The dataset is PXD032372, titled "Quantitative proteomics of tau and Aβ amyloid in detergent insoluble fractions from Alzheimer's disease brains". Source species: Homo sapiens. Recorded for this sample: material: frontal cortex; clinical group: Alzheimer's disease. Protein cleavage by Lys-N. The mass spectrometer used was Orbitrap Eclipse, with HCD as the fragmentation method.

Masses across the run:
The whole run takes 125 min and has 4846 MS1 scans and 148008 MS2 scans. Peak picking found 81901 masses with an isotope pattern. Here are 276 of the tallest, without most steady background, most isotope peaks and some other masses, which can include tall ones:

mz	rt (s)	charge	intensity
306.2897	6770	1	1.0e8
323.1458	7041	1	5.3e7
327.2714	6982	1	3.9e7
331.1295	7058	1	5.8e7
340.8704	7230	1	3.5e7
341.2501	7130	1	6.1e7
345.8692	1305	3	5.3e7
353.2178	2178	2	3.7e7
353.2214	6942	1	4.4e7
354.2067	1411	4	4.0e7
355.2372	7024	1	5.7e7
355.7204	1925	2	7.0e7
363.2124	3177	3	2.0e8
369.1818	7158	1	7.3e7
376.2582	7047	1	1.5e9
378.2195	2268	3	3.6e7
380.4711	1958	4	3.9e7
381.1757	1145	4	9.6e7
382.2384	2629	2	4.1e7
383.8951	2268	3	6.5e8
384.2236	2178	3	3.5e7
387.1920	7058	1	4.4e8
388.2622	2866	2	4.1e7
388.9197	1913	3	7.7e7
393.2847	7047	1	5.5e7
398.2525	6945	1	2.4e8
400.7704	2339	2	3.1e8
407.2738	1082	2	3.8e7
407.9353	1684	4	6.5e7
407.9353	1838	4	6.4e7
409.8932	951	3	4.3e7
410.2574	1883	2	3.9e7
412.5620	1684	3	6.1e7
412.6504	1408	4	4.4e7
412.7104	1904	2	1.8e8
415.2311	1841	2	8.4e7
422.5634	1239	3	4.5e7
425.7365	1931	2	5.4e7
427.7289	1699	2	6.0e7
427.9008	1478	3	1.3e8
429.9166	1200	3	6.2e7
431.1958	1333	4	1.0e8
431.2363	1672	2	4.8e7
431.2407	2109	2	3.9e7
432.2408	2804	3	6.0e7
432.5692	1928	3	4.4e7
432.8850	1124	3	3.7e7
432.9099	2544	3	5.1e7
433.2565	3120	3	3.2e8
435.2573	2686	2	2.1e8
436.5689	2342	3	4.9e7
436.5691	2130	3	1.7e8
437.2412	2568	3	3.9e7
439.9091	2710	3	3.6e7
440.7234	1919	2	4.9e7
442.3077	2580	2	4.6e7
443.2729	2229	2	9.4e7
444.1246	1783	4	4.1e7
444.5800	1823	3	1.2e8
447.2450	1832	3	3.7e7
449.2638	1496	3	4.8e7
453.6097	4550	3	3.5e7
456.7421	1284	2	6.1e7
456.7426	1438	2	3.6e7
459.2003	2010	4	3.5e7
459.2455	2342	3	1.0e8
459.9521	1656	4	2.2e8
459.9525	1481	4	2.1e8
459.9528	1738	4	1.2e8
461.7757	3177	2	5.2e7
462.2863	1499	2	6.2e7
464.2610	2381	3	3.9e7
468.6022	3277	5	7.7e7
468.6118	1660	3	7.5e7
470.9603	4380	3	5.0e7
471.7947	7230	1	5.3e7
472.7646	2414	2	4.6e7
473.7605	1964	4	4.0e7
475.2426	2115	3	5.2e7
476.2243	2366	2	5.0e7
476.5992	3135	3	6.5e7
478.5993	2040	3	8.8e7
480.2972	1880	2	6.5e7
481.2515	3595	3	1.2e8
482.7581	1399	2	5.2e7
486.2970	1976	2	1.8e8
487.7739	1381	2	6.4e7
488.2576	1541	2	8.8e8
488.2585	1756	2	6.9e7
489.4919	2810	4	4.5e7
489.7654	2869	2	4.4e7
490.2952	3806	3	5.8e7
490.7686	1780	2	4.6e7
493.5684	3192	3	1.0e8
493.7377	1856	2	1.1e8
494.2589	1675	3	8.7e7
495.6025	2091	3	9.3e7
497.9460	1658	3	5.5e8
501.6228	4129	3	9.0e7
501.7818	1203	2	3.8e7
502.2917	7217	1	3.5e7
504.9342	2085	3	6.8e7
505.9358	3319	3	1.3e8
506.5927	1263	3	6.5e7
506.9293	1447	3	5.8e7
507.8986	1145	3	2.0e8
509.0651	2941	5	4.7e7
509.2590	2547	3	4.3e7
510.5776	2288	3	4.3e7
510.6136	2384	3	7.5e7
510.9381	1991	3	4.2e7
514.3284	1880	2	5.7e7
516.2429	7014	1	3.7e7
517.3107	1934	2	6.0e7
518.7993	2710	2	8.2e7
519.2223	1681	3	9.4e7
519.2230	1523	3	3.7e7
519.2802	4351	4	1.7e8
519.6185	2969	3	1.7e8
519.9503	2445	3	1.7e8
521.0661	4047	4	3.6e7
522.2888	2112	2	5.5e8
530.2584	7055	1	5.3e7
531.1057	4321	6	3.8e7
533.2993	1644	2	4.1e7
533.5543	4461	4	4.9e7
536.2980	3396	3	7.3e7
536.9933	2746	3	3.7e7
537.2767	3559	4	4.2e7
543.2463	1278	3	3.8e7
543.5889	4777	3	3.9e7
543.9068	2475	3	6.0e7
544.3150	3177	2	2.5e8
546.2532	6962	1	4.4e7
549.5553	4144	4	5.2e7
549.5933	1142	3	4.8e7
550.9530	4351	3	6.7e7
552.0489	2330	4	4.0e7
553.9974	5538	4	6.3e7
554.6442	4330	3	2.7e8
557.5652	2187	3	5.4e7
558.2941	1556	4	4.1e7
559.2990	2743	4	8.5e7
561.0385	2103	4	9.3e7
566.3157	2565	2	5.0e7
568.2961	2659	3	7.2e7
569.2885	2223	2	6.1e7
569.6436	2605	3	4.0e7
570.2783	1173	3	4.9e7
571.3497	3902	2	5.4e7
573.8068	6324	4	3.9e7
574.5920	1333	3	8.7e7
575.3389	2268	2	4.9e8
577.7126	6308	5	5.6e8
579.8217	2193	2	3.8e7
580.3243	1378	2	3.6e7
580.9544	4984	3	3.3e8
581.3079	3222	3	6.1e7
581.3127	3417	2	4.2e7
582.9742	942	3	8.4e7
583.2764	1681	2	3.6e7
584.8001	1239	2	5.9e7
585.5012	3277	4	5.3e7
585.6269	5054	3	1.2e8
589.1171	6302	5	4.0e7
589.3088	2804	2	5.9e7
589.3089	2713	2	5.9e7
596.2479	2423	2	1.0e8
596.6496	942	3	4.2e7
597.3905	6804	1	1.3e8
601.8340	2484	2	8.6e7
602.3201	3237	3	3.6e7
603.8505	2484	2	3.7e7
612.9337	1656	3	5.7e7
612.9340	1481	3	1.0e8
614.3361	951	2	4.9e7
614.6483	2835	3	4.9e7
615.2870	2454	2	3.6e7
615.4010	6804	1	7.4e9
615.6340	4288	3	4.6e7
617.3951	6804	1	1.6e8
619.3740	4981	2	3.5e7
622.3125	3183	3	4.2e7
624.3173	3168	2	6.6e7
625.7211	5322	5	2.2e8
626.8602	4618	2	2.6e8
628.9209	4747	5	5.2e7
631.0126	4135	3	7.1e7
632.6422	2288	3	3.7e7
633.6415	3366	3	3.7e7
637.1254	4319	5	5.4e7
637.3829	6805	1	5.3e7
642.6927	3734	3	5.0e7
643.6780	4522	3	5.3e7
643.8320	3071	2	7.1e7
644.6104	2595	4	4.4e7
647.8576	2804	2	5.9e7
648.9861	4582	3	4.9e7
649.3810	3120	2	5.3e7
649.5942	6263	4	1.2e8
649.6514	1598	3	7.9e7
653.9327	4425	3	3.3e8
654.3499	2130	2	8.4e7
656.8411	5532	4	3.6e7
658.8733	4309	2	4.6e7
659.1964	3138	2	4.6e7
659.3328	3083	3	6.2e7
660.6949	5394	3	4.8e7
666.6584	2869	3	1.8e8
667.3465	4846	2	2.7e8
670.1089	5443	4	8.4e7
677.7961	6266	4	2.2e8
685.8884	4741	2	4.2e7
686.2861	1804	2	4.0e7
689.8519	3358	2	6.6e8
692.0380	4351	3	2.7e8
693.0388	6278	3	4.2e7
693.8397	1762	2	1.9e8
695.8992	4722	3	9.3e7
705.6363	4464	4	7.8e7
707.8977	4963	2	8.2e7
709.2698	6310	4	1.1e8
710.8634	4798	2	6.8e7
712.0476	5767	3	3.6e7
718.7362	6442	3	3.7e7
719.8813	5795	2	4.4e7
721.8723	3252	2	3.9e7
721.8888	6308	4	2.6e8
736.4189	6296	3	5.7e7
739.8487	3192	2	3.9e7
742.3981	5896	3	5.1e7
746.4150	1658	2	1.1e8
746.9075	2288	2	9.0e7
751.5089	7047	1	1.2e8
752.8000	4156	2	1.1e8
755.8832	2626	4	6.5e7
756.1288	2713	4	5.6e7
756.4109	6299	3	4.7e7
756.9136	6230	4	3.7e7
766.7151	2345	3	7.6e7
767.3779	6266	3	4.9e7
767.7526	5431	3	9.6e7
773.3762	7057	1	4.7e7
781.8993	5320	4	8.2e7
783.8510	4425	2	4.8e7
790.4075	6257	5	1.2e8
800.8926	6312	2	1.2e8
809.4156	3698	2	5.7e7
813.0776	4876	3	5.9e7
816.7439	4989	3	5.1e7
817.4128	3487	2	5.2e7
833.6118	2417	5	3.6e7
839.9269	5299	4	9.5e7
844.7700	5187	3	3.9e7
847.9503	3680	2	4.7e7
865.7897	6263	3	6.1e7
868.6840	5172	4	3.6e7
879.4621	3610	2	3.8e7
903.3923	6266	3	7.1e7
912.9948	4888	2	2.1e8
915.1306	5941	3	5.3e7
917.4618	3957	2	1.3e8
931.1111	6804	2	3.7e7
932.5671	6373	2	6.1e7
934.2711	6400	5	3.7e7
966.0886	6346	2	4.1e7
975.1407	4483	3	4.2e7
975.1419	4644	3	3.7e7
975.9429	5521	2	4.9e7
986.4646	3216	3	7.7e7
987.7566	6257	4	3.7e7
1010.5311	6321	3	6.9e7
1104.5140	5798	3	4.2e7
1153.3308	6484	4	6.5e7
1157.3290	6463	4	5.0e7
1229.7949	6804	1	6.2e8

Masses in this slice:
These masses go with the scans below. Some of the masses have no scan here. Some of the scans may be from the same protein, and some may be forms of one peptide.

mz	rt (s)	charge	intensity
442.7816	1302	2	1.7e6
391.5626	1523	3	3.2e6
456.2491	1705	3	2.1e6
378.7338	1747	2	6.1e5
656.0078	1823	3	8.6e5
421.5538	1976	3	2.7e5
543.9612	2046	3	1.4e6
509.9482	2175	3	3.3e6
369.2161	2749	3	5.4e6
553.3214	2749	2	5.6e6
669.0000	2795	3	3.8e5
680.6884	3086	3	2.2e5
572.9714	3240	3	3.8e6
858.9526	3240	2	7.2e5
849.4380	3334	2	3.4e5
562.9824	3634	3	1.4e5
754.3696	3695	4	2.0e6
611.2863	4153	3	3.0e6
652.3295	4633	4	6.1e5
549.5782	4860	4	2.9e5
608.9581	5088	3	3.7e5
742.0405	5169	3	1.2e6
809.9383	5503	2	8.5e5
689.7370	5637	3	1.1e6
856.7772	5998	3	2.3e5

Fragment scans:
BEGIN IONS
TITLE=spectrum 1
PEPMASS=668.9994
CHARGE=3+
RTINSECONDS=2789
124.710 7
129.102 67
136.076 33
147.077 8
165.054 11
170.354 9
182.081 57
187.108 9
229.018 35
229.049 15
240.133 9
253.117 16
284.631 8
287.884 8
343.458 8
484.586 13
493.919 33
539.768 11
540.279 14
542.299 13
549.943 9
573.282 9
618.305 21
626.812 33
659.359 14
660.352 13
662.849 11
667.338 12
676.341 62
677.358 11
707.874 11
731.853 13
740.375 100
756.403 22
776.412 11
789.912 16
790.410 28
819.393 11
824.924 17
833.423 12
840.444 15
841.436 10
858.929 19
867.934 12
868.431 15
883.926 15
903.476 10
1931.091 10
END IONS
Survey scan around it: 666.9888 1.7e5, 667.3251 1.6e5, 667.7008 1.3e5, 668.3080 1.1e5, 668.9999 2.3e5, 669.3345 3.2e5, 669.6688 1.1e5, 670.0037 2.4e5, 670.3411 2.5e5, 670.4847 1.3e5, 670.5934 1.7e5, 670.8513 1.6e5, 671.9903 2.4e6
Peak assignments: {"y1 +Y": 182.081, "y2 +A": 253.117, "b10(2+)": 626.812, "b11(2+) +V": 676.341, "b12(2+) +Q": 740.375, "b13(2+) +V": 789.912, "b14(2+) +S": 833.423, "b2-NH3": 240.133, "b10-NH3(2+)": 618.305, "b11-H2O(2+)": 667.338, "b12-NH3(2+)": 731.853, "b14-NH3(2+)": 824.924, "b15-H2O(2+)": 867.934, "b15-NH3(2+)": 868.431, "internal VS": 187.108, "imm. Y": 136.076, "b13(2+) 13C": 790.410}
Best hit: KQNLSRSWHDVQVSSAY
Chance of being right: 90%

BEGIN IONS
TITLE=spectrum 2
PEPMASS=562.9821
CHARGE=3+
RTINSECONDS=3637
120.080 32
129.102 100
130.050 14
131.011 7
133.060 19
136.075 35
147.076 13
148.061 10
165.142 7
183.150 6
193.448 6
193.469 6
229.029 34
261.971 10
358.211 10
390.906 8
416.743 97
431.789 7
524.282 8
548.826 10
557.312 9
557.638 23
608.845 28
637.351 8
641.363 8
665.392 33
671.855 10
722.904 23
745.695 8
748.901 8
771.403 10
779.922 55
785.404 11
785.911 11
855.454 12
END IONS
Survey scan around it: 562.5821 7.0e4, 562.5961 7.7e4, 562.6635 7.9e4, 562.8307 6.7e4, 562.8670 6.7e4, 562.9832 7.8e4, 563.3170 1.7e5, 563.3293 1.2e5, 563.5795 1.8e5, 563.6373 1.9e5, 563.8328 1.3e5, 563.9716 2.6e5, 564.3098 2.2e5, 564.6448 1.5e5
Peak assignments: {"y7(2+)": 416.743, "y11(2+)": 608.845, "y12(2+) +L": 665.392, "y13(2+) +D": 722.904, "y14(2+) +N": 779.922, "b6": 641.363, "b8 +VD": 855.454, "y6-H2O(2+)": 358.211, "y14-NH3(2+)": 771.403, "b5-H2O": 524.282, "p-NH3(3+)": 557.312}
Best hit: KNDLAVVDVRIGMTR
Chance of being right: 90%

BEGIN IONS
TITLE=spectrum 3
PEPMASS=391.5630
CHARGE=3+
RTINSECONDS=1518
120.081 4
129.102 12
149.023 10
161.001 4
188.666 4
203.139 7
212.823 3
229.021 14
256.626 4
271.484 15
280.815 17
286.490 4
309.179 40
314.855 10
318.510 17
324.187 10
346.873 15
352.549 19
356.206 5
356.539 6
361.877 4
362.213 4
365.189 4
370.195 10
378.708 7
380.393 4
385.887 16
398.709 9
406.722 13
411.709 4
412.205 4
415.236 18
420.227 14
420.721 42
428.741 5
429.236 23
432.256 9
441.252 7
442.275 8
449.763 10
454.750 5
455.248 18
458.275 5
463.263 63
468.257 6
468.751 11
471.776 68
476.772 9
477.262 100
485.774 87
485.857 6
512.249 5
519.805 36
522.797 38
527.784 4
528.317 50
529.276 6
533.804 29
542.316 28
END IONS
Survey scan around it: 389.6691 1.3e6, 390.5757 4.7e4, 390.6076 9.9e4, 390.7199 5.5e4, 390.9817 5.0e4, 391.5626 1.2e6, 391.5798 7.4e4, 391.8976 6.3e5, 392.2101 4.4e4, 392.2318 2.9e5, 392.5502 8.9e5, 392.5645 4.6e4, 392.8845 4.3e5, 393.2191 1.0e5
Peak assignments: {"y2 +LA": 203.139, "y8(2+)": 458.275, "y9(2+) +E": 522.797, "b4": 529.276, "b6(2+) +AR": 378.708, "b7(2+) +T": 429.236, "b8(2+) +L": 485.774, "b9(2+) +L": 542.316, "y8-NH3(2+)": 449.763, "b4-NH3": 512.249, "b4-NH3(2+)": 256.626, "b6-NH3(2+)": 370.195, "b7-H2O(2+)": 420.227, "b7-NH3(2+)": 420.721, "b8-H2O(2+)": 476.772, "b8-NH3(2+)": 477.262, "b9-NH3(2+)": 533.804, "p-NH3(3+)": 385.887, "internal ARTL": 442.275}
Best hit: KERDARTLLA
Chance of being right: 99%

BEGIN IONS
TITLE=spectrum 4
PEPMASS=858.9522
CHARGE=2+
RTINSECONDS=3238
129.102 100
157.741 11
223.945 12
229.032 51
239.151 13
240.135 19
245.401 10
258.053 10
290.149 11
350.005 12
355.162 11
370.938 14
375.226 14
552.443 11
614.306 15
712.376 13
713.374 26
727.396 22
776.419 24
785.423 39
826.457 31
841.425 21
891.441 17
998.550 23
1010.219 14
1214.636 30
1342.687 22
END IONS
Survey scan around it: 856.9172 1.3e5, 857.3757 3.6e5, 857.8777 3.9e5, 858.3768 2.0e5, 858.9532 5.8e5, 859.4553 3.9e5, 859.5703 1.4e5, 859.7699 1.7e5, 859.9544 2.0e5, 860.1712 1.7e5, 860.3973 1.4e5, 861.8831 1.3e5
Peak assignments: {"y3 +KVE": 375.226, "y8": 891.441, "b6": 614.306, "b7 +L": 727.396, "b8 +V": 826.457, "b10 +TA": 998.550, "b12 +TD": 1214.636, "b13 +Q": 1342.687, "b15(2+) +KV": 785.423, "b15-H2O(2+)": 776.419}
Best hit: KSSPVDLVTATDQKVE
Chance of being right: 90%

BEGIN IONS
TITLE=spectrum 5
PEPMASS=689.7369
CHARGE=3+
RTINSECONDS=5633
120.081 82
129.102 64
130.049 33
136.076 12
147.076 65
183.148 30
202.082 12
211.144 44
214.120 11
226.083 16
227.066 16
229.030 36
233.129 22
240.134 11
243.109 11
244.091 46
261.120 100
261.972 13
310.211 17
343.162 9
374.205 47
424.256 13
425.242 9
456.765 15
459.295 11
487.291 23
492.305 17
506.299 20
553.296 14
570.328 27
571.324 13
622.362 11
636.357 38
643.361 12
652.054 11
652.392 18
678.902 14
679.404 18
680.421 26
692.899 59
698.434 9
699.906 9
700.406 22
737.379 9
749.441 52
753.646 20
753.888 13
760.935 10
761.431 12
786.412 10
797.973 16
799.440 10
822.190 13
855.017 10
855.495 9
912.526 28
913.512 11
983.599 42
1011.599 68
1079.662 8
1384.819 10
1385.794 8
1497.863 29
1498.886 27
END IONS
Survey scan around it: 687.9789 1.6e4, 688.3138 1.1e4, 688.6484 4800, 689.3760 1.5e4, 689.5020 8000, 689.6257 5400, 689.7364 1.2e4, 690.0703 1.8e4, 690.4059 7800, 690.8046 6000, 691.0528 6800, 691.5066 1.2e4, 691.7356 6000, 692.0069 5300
Peak assignments: {"y1 +Q": 147.076, "y2 +N": 261.120, "y5 +PLV": 570.328, "b8": 855.495, "b9 +G": 912.526, "b9(2+)": 456.765, "b10 +V": 1011.599, "b10(2+)": 506.299, "b12(2+) +PY": 636.357, "b13 +L": 1384.819, "b13(2+)": 692.899, "b14 +L": 1497.863, "b14(2+)": 749.441, "b15(2+) +P": 797.973, "y1-NH3": 130.049, "y2-H2O": 243.109, "y2-NH3": 244.091, "y3-NH3": 343.162, "y5-NH3": 553.296, "a10": 983.599, "internal LP-CO": 183.148, "internal LP": 211.144, "internal VN": 214.120, "internal PLV": 310.211, "internal PYL": 374.205, "internal PLVN": 424.256, "internal PYLL": 487.291, "imm. Y": 136.076}
Best hit: KTRIAEVGGVPYLLPLVNQ
Chance of being right: 99%

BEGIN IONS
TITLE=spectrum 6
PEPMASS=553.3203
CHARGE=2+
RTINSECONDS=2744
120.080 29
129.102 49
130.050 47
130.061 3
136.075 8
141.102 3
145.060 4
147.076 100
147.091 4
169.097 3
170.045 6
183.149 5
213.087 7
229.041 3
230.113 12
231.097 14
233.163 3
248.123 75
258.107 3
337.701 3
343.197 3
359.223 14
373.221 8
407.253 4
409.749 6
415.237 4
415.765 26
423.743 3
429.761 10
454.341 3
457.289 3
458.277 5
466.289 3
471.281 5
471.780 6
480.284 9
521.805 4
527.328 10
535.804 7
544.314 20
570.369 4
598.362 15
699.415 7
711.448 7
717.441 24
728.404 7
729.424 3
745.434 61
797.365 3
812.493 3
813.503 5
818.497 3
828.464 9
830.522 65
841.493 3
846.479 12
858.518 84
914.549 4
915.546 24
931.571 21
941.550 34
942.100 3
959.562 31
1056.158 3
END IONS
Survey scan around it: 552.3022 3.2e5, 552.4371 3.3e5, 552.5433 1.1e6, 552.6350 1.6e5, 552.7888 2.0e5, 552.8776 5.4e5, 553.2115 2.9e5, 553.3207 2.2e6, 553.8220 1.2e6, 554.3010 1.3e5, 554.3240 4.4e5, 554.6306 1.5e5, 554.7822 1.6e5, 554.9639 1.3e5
Peak assignments: {"y1 +Q": 147.076, "y2 +T": 248.123, "b4": 527.328, "b5 +A": 598.362, "b6 +F": 745.434, "b6(2+)": 373.221, "b7 +L": 858.518, "b7(2+)": 429.761, "b8 +T": 959.562, "b8(2+)": 480.284, "y1-NH3": 130.050, "y2-H2O": 230.113, "y2-NH3": 231.097, "y3-H2O": 343.197, "b6-NH3": 728.404, "b7-NH3": 841.493, "b8-H2O": 941.550, "b8-H2O(2+)": 471.281, "a5": 570.369, "a6": 717.441, "a7": 830.522, "a8": 931.571, "p-H2O(2+)": 544.314, "imm. F": 120.080}
Best hit: KRLEAFLTQ
Chance of being right: 99%

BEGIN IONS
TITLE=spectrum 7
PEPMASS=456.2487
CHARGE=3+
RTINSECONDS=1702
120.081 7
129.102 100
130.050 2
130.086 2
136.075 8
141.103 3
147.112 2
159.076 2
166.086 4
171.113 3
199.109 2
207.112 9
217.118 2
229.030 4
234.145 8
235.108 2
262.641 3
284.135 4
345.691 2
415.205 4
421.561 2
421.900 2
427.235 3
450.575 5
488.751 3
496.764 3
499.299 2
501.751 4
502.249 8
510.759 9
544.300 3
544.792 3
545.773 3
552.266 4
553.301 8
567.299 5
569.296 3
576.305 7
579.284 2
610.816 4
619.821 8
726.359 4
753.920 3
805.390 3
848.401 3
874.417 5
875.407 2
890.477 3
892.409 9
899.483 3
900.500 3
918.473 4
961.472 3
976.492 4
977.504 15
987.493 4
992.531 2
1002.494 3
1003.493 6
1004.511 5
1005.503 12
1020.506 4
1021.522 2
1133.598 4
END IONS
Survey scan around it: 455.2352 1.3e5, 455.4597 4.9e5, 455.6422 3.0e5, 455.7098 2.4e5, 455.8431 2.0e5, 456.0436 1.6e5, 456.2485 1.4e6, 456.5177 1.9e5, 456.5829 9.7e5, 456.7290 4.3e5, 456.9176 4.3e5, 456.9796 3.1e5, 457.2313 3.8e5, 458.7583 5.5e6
Peak assignments: {"y2 +KS": 234.145, "y10(2+)": 576.305, "y11(2+) +S": 619.821, "b9": 1020.506, "b9(2+)": 510.759, "b10 +I": 1133.598, "b10(2+)": 567.299, "y2-NH3": 217.118, "y9-NH3": 987.493, "y11-H2O(2+)": 610.816, "b2-NH3": 199.109, "b9-H2O": 1002.494, "b9-NH3": 1003.493, "b9-H2O(2+)": 501.751, "b9-NH3(2+)": 502.249, "p-NH3(3+)": 450.575, "imm. F": 120.081}
Best hit: KSFEDRVGTIKS
Chance of being right: 90%

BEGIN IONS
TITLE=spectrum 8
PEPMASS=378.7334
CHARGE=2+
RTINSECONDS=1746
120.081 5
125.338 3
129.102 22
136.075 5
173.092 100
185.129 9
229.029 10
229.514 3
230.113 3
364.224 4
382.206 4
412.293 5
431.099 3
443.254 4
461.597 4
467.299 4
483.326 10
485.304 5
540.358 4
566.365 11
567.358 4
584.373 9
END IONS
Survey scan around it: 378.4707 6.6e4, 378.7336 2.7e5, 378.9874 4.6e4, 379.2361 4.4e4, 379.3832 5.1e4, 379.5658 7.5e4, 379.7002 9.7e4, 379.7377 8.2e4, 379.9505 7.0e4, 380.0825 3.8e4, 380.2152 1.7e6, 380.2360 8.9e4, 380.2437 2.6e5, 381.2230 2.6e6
Peak assignments: {"y2 +PG": 173.092, "b4": 412.293, "b5 +A": 483.326, "b6 +T": 584.373, "b6-H2O": 566.365, "b6-NH3": 567.358, "internal AL": 185.129}
Best hit: KALVATPG
Chance of being right: 85%
Alternatives: anything else 15%

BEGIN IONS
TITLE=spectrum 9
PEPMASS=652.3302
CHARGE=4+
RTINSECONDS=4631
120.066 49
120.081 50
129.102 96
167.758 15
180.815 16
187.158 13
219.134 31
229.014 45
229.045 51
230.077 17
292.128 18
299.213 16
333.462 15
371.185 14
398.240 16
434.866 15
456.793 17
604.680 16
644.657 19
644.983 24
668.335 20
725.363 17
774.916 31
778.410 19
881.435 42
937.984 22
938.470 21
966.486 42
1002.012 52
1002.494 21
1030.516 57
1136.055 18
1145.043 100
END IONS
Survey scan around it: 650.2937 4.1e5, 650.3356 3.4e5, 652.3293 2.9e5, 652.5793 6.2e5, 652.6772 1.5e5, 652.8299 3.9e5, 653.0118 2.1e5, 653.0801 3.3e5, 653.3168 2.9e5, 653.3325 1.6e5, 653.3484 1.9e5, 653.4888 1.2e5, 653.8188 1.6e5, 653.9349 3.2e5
Peak assignments: {"y1 +T": 120.066, "y2 +V": 219.134, "b15(2+)": 881.435, "b16(2+) +L": 937.984, "b17(2+) +G": 966.486, "b17(3+)": 644.657, "b18(2+) +A": 1002.012, "b18(3+)": 668.335, "b19(2+) +G": 1030.516, "b22(2+) +N(deam)GG": 1145.043, "b22-H2O(2+)": 1136.055, "internal GN(deam)G": 230.077, "imm. F": 120.081}
Best hit: KVGELKDDDFERISELGAGN(deam)GGVVT
Chance of being right: 75%
Alternatives: KVGELKDDDFERISELGAGNGGVVT picked at isotope +1 15%
Either deamidation, or the instrument picked a heavier isotope.

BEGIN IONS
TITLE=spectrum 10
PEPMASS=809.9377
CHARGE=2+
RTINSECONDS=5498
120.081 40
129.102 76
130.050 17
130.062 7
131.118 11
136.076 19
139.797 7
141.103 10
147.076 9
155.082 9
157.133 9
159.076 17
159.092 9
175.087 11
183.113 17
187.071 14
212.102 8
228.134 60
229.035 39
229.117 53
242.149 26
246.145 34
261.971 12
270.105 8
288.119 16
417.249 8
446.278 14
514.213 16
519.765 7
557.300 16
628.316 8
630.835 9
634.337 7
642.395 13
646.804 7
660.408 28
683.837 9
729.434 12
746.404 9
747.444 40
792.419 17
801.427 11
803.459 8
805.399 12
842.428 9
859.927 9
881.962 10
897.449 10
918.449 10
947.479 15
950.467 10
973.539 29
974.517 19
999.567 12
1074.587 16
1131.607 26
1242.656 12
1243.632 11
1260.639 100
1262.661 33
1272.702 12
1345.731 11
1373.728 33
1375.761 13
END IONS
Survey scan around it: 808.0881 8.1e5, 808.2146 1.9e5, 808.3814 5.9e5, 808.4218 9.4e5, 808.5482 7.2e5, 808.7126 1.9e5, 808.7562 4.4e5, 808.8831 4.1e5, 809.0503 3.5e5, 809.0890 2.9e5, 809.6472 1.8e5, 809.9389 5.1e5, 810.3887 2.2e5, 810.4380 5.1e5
Peak assignments: {"y2 +QV": 246.145, "b4": 446.278, "b6 +TI": 660.408, "b7 +S": 747.444, "b9 +PE": 973.539, "b10 +T": 1074.587, "b11 +G": 1131.607, "b12 +E": 1260.639, "b12(2+)": 630.835, "b13 +I": 1373.728, "y2-H2O": 228.134, "y2-NH3": 229.117, "b6-H2O": 642.395, "b7-H2O": 729.434, "b11-H2O(2+)": 557.300, "b12-H2O": 1242.656, "b12-NH3": 1243.632, "p-NH3(2+)": 801.427, "internal TG": 159.076, "internal GE": 187.071, "internal IQ": 242.149, "internal ETG": 288.119, "internal PETGE": 514.213, "imm. F": 120.081}
Best hit: KGLFTISPETGEIQV
Chance of being right: 99%

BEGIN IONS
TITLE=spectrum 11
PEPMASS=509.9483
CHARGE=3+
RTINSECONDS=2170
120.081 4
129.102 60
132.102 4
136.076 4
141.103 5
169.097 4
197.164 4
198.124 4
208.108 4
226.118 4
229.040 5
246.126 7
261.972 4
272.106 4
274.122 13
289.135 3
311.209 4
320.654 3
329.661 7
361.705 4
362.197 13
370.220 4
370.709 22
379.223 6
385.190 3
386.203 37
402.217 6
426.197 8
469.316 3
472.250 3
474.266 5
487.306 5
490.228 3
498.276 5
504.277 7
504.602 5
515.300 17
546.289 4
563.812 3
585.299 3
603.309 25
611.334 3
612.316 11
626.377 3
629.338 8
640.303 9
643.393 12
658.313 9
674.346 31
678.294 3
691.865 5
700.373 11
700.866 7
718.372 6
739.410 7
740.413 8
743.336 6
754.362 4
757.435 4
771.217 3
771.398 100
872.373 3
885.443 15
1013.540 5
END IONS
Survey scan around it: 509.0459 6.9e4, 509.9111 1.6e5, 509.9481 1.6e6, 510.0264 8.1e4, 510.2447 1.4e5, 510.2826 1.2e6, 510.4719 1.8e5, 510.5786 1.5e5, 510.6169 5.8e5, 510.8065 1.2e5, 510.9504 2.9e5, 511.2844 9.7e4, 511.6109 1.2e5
Peak assignments: {"y1 +L": 132.102, "y4 +RAD": 474.266, "y5 +E": 603.309, "y6 +A": 674.346, "y7 +P": 771.398, "y7(2+)": 386.203, "y8 +N": 885.443, "y9 +K": 1013.540, "y10(2+) +I": 563.812, "y12(2+) +C(cam)L": 700.373, "b2 +KC(cam)": 289.135, "b3 +L": 402.217, "b4 +I": 515.300, "b5 +K": 643.393, "b6 +N": 757.435, "b6(2+)": 379.223, "y5-H2O": 585.299, "y7-NH3": 754.362, "y12-NH3(2+)": 691.865, "b2-NH3": 272.106, "b3-NH3": 385.190, "b4-NH3": 498.276, "b5-NH3": 626.377, "b6-NH3": 740.413, "b6-H2O(2+)": 370.220, "b6-NH3(2+)": 370.709, "a4": 487.306, "p-NH3(3+)": 504.277, "internal PA-CO": 141.103, "internal PA": 169.097, "internal C(cam)L-CO": 246.126, "internal C(cam)L": 274.122, "internal LIKN": 469.316, "internal PAERAD": 640.303}
Best hit: KC(cam)LIKNPAERADL
Chance of being right: 99%

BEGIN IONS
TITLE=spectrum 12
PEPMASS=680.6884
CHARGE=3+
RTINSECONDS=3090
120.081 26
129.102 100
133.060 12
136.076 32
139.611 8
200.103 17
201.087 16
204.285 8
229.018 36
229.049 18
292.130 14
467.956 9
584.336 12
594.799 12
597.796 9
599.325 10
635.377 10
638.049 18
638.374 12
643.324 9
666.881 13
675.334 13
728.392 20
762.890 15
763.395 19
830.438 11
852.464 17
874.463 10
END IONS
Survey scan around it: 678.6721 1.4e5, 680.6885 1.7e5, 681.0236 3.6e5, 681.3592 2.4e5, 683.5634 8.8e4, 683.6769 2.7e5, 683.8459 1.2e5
Peak assignments: {"y7": 852.464, "b5": 584.336, "b7 +SG": 728.392, "b11(2+)": 594.799, "b12(2+) +P": 643.324, "b15(2+) +KFV": 830.438, "y2-H2O": 200.103, "y2-NH3": 201.087, "imm. F": 120.081, "imm. Y": 136.076}
Best hit: KLVDQSGPPHEPKFVYQA
Chance of being right: 90%

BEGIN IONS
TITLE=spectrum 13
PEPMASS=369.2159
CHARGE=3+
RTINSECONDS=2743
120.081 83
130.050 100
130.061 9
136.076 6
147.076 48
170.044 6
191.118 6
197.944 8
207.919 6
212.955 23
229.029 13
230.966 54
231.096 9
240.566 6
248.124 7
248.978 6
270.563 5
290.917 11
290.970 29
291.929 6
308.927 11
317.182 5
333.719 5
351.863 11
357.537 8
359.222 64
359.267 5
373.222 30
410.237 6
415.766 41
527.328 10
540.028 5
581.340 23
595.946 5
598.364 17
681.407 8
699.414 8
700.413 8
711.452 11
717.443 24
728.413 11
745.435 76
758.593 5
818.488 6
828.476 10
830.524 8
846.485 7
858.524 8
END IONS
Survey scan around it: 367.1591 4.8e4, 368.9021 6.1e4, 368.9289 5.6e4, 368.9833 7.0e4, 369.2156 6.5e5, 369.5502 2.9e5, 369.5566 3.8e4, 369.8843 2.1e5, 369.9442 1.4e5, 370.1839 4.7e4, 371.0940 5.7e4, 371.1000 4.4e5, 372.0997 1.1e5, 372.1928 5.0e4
Same neutral mass as scan 6, at another charge and at about the same time. Recurring here: that scan's b4, b5, b6, b6(2+), b7, y1 and y2.
Peak assignments: {"y1 +Q": 147.076, "y2 +T": 248.124, "b4": 527.328, "b5 +A": 598.364, "b6 +F": 745.435, "b6(2+)": 373.222, "b7 +L": 858.524, "y1-NH3": 130.050, "y2-NH3": 231.096, "b5-NH3": 581.340, "b6-NH3": 728.413, "a6": 717.443, "a7": 830.524, "imm. F": 120.081}
Best hit: KRLEAFLTQ
Chance of being right: 99%

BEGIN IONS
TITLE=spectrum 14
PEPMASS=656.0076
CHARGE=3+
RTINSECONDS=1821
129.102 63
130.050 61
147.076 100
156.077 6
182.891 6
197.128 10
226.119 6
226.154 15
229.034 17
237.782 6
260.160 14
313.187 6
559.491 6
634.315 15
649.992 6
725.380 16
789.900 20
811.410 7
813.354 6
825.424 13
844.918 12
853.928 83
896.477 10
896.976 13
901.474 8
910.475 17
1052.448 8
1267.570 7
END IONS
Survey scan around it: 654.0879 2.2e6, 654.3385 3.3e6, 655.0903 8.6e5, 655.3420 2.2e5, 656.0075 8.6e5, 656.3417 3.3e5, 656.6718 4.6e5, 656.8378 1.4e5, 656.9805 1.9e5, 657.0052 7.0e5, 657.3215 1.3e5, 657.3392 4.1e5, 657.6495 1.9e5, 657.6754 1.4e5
Peak assignments: {"y1 +Q": 147.076, "y2 +L": 260.160, "b3 +KSP": 313.187, "b13(2+)": 725.380, "b14(2+) +E": 789.900, "b15(2+) +A": 825.424, "b16(2+) +G": 853.928, "b17(2+) +L": 910.475, "y1-NH3": 130.050, "b16-H2O(2+)": 844.918, "b17-H2O(2+)": 901.474, "internal PV": 197.128, "internal PK": 226.154}
Best hit: KSPKPVKPVEDEDEAGLQ
Chance of being right: 90%

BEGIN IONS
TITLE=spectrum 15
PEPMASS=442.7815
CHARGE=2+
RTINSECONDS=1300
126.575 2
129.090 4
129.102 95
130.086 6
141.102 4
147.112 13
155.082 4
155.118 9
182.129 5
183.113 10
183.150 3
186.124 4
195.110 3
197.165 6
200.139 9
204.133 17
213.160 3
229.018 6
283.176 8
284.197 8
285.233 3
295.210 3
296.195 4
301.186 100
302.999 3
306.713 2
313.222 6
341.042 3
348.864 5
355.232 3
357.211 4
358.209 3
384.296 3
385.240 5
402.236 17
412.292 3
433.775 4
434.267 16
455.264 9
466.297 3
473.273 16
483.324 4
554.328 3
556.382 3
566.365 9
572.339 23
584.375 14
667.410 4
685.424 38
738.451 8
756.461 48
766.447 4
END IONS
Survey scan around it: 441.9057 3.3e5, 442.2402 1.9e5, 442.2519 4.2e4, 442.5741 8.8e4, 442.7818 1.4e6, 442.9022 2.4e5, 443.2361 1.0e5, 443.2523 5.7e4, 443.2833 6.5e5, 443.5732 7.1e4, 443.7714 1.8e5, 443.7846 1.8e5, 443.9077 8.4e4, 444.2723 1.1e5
Compared with scan 8, the neutral mass is about 128.10 Da heavier. The peaks in common include that scan's b4, b5 and b6. Shifted by that mass: scan 8's y2 to 301.186 (y3 here).
Peak assignments: {"y1 +K": 147.112, "y2 +G": 204.133, "y3 +P": 301.186, "y4 +T": 402.236, "y5 +A": 473.273, "y6 +V": 572.339, "y7 +L": 685.424, "y8 +A": 756.461, "b2 +KA": 200.139, "b3 +L": 313.222, "b4 +V": 412.292, "b5 +A": 483.324, "b6 +T": 584.375, "b8 +PG": 738.451, "y1-H2O": 129.102, "y1-NH3": 130.086, "y2-H2O": 186.124, "y3-H2O": 283.176, "y5-H2O": 455.264, "y6-H2O": 554.328, "y7-H2O": 667.410, "b2-H2O": 182.129, "b2-NH3": 183.113, "b3-H2O": 295.210, "b3-NH3": 296.195, "b5-NH3": 466.297, "b6-H2O": 566.365, "a4": 384.296, "a6": 556.382, "p-H2O(2+)": 433.775, "p-NH3(2+)": 434.267, "internal PG": 155.082, "internal LV": 213.160, "internal ALV": 284.197, "internal ALVA": 355.232, "internal LVAT": 385.240}
Best hit: KALVATPGK
Chance of being right: 99%

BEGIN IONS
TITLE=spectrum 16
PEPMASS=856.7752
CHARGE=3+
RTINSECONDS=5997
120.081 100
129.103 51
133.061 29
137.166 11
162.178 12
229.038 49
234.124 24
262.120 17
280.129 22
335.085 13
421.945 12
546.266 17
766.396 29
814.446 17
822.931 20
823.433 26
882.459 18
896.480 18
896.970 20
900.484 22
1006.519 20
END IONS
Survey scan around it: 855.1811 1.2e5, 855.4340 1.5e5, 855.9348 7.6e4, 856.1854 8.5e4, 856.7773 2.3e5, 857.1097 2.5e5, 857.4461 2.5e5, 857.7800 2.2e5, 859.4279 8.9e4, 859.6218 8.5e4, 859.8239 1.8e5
Peak assignments: {"y1 +N": 133.061, "y2 +F": 280.129, "b8": 900.484, "b14(2+)": 766.396, "b15(2+) +L": 822.931, "b16(2+) +F": 896.480, "y2-H2O": 262.120, "b2-H2O(2+)": 120.081, "b8-H2O": 882.459, "b15(2+) 13C": 823.433}
Best hit: KQKVEGTEPTTAFNLFVGNLNFN
Chance of being right: 90%

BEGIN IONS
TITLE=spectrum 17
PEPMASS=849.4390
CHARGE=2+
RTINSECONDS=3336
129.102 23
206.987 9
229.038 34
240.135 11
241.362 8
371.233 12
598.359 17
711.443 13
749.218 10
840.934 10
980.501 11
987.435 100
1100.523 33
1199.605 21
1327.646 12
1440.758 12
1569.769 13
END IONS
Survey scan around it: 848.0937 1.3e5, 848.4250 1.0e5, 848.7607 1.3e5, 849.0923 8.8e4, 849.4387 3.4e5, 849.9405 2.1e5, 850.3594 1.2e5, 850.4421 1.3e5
Peak assignments: {"y8": 987.435, "y9 +I": 1100.523, "y10 +V": 1199.605, "y11 +Q": 1327.646, "y12 +I": 1440.758, "y13 +E": 1569.769, "b3 +KEI": 371.233, "b5 +QV": 598.359, "b6 +I": 711.443, "b2-H2O": 240.135, "p-NH3(2+)": 840.934}
Best hit: KEIQVIPLQRDDED
Chance of being right: 90%

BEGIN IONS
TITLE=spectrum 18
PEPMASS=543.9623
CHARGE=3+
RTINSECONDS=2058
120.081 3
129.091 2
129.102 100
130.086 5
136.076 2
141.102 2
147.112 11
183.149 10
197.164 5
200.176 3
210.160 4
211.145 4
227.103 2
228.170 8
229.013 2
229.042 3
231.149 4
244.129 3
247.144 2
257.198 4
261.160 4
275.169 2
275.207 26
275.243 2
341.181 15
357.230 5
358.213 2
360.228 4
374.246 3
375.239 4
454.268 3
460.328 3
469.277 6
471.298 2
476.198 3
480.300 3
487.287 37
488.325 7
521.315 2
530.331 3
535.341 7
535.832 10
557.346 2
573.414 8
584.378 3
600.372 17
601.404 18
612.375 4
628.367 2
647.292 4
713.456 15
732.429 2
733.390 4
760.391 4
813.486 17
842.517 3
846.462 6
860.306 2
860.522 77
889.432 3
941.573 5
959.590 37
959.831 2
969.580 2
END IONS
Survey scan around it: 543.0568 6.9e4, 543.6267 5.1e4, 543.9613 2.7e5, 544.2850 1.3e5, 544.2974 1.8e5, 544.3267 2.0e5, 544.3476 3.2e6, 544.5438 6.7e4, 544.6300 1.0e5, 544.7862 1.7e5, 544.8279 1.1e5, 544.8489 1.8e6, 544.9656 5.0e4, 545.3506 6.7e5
Peak assignments: {"y1 +K": 147.112, "y2 +Q": 275.169, "y5 +DEQ": 647.292, "y6 +L": 760.391, "y7 +E": 889.432, "b2 +KK": 257.198, "b2(2+)": 129.102, "b5 +LEE": 628.367, "y1-NH3": 130.086, "b12-H2O(2+)": 733.390}
Best hit: KKLEELELDEQQK
Chance of being right: 99%
Probable co-eluting peptide: KVFLLPDKK (2+, m/z 544.35): b2 228.170, y2 275.207, b3 375.239, y4 487.287, b4 488.325, y5 600.372, b5 601.404, y6 713.456, b7 813.486, y7 860.522, y8 959.590

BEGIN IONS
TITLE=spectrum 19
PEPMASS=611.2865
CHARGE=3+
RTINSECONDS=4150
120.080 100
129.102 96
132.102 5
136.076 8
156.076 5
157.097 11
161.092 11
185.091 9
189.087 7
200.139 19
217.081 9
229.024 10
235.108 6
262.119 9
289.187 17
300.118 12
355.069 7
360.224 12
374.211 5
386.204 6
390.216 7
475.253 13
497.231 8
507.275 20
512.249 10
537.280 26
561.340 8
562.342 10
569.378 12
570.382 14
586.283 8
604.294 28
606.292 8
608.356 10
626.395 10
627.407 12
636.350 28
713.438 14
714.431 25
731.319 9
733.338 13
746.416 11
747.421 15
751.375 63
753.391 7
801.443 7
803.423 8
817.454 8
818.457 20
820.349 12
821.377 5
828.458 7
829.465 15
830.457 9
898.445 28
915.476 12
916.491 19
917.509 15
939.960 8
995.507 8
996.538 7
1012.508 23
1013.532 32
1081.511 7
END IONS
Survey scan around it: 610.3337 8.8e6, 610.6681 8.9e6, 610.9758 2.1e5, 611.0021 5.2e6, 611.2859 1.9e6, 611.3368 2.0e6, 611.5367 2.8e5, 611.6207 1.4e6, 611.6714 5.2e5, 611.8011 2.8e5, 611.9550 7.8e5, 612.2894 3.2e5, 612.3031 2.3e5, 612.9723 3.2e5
Peak assignments: {"y2 +AA": 161.092, "y3 +K": 289.187, "y4 +A": 360.224, "y5 +D": 475.253, "y6 +E": 604.294, "y7 +E": 733.338, "b4": 390.216, "b5 +F": 537.280, "b6 +V": 636.350, "b7 +D": 751.375, "b8 +F": 898.445, "y6-H2O": 586.283, "b10-H2O": 1081.511, "a6": 608.356, "internal GFG": 262.119, "internal DAKA": 386.204, "imm. F": 120.080}
Best hit: KGFGFVDFNSEEDAKAA
Chance of being right: 99%
Probable co-eluting peptide: KAFTIQGAPSDSGPLRIA (3+, m/z 610.33): b2 200.139, b5 561.340, y5 569.378, y6 626.395, b7 746.416, b8 817.454, y8 828.458

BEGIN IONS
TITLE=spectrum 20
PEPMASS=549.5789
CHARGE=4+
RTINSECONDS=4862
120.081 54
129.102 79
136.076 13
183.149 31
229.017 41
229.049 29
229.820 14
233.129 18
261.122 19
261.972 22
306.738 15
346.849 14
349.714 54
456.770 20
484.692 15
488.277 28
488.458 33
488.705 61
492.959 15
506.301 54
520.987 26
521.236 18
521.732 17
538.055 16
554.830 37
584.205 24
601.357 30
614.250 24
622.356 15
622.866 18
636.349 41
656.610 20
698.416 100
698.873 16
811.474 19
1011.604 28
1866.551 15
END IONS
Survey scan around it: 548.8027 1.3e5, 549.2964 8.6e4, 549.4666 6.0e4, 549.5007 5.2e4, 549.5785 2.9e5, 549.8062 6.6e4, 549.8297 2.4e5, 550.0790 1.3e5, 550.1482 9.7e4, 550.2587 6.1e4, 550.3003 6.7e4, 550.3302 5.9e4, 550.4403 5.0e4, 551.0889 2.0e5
Relative to scan 5, the neutral mass is about 128.10 Da heavier. Recurring here: scan 5's b9(2+), b10, b10(2+) and b12(2+). Moved by the same mass: scan 5's y5 to 698.416 (y6 here).
Peak assignments: {"y4": 488.277, "y5 +L": 601.357, "y6 +P": 698.416, "y6(2+)": 349.714, "b9(2+)": 456.770, "b10 +V": 1011.604, "b10(2+)": 506.301, "b11(2+) +P": 554.830, "b12(2+) +Y": 636.349, "y1-H2O": 129.102, "imm. Y": 136.076}
Best hit: KTRIAEVGGVPYLLPLVNQK
Chance of being right: 90%

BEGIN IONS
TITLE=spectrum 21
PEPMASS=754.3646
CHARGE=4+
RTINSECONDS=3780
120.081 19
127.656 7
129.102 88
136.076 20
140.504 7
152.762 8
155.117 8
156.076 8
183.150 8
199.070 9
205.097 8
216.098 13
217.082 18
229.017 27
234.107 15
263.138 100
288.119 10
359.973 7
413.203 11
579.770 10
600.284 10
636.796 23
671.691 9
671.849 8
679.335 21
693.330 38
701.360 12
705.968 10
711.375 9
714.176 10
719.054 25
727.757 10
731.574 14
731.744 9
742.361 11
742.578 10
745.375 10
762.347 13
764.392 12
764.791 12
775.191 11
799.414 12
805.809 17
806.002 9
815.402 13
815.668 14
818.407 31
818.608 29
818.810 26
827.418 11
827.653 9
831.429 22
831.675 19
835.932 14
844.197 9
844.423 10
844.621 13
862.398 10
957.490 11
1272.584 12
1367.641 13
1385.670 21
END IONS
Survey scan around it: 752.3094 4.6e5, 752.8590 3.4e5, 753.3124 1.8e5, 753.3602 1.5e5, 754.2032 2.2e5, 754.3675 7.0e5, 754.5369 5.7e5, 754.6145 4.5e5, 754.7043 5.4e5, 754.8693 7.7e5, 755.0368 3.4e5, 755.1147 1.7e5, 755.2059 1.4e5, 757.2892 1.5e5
Peak assignments: {"y2 +PF": 263.138, "y17(2+)": 815.402, "b11(2+)": 579.770, "b12 +N": 1272.584, "b12(2+)": 636.796, "b13 +L": 1385.670, "b13(2+)": 693.330, "b3-H2O(2+)": 155.117, "b13-H2O": 1367.641, "internal SAG": 216.098, "internal PLSD": 413.203, "imm. F": 120.081}
Best hit: KVVGDREN(deam)GSDNLPSSAGSGDKPLSDPAPF
Chance of being right: 50%
Alternatives: anything else 50%

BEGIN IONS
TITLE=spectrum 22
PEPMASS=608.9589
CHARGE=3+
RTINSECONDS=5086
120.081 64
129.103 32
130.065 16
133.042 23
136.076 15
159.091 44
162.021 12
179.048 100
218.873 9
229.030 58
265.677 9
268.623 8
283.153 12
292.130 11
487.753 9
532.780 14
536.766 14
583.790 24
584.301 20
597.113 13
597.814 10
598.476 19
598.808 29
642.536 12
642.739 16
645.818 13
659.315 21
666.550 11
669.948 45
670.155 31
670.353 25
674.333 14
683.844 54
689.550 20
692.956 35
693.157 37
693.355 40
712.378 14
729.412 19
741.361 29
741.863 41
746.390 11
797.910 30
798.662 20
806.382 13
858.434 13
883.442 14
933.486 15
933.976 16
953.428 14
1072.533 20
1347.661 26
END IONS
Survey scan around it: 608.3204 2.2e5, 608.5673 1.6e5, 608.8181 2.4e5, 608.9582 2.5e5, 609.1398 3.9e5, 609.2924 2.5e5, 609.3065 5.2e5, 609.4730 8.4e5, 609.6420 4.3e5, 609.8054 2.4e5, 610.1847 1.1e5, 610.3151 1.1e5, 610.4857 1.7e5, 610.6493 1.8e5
Peak assignments: {"y1 +C(cam)": 179.048, "y2 +L": 292.130, "b7": 858.434, "b9 +VD": 1072.533, "b9(2+)": 536.766, "b11(2+) +FA": 645.818, "b12 +G": 1347.661, "b12(2+)": 674.333, "imm. F": 120.081, "imm. C(cam)": 133.042, "imm. W": 159.091}
Best hit: KRSEVEEVDFAGWLC(cam)
Chance of being right: 90%

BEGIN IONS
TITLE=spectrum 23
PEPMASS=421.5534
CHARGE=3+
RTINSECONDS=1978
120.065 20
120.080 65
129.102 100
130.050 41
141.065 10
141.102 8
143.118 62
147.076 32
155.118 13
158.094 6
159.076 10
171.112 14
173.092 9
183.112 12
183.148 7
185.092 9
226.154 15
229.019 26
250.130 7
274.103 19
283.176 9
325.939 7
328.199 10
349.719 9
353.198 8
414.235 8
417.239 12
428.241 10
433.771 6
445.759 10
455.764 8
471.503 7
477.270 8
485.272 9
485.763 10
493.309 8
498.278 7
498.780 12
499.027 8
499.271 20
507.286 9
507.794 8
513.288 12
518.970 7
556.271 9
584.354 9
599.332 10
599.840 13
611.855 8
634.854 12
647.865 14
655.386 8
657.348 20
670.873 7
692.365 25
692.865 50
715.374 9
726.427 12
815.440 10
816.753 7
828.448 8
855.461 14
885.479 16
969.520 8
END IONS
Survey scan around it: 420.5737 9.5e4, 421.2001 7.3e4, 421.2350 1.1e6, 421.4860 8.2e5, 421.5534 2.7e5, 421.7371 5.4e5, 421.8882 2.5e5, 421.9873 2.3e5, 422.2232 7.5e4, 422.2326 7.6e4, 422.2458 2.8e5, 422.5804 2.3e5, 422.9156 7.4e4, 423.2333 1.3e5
Peak assignments: {"y1 +Q": 147.076, "b5": 584.354, "b6 +A": 655.386, "b6(2+)": 328.199, "b7 +A": 726.427, "b8 +E": 855.461, "b8(2+)": 428.241, "b9 +N": 969.520, "y1-NH3": 130.050, "imm. F": 120.080}
Best hit: KRLADAAENFQ
Chance of being right: 99%

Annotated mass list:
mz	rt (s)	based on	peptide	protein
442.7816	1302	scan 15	KALVATPGK	NCL
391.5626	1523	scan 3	KERDARTLLA	NCL
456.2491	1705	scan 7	KSFEDRVGTIKS	TPD52L2
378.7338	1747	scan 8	KALVATPG	NCL
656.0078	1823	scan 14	KSPKPVKPVEDEDEAGLQ	PCDH1
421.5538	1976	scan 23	KRLADAAENFQ	CACNA2D2
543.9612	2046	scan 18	KKLEELELDEQQK	MAP2K2
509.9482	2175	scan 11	KC(cam)LIKNPAERADL	MAP2K2 (or a close relative)
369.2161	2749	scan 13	KRLEAFLTQ	MAP2K2 (or a close relative)
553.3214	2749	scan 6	KRLEAFLTQ	MAP2K2 (or a close relative)
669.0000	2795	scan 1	KQNLSRSWHDVQVSSAY	TPD52L2
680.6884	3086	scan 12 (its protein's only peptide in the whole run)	KLVDQSGPPHEPKFVYQA	ADAR (rests on one peptide)
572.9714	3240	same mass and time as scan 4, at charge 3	KSSPVDLVTATDQKVE	IMPA1
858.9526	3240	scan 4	KSSPVDLVTATDQKVE	IMPA1
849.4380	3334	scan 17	KEIQVIPLQRDDED	IMPA1
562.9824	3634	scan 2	KNDLAVVDVRIGMTR	NCL
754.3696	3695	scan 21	KVVGDREN(deam)GSDNLPSSAGSGDKPLSDPAPF (uncertain)	TPD52L2, if the peptide is right
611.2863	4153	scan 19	KGFGFVDFNSEEDAKAA	NCL
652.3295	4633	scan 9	KVGELKDDDFERISELGAGN(deam)GGVVT (uncertain)	MAP2K2
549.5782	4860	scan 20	KTRIAEVGGVPYLLPLVNQK	C11orf54
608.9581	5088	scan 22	KRSEVEEVDFAGWLC(cam)	MAP2K2
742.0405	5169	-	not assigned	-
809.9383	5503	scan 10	KGLFTISPETGEIQV	PCDH1
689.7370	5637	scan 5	KTRIAEVGGVPYLLPLVNQ	C11orf54
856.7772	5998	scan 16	KQKVEGTEPTTAFNLFVGNLNFN	NCL

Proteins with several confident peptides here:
- Scans 1 and 7: 2 peptides of Tumor protein D54 (TPD52L2, O43399). These scans cover residues 90-106 and 165-176 of its 206 residues. Scan 21 may belong here too.
- Scans 2, 3, 8, 15, 16 and 19: 6 peptides of Nucleolin (NCL, P19338). These scans cover residues 116-124, 295-317, 333-347, 388-397 and 610-626 of its 710 residues.
- Scans 4 and 17: 2 peptides of Inositol monophosphatase 1 (IMPA1, P29218). These scans cover residues 36-51 and 264-277 of its 277 residues.
- Scans 5 and 20: 2 peptides of Ester hydrolase C11orf54 (C11orf54, Q9H0W9). These scans cover residues 56-75 of its 315 residues.
- Scans 6, 9, 11, 13, 18 and 22: 5 peptides of Dual specificity mitogen-activated protein kinase kinase 2 (MAP2K2, P36507). These scans cover residues 39-60, 63-87, 348-360 and 370-384 of its 400 residues. 2 of the peptides could also come from a close relative.
- Scans 10 and 14: 2 peptides of Protocadherin-1 (PCDH1, Q08174). These scans cover residues 552-566 and 917-934 of its 1060 residues.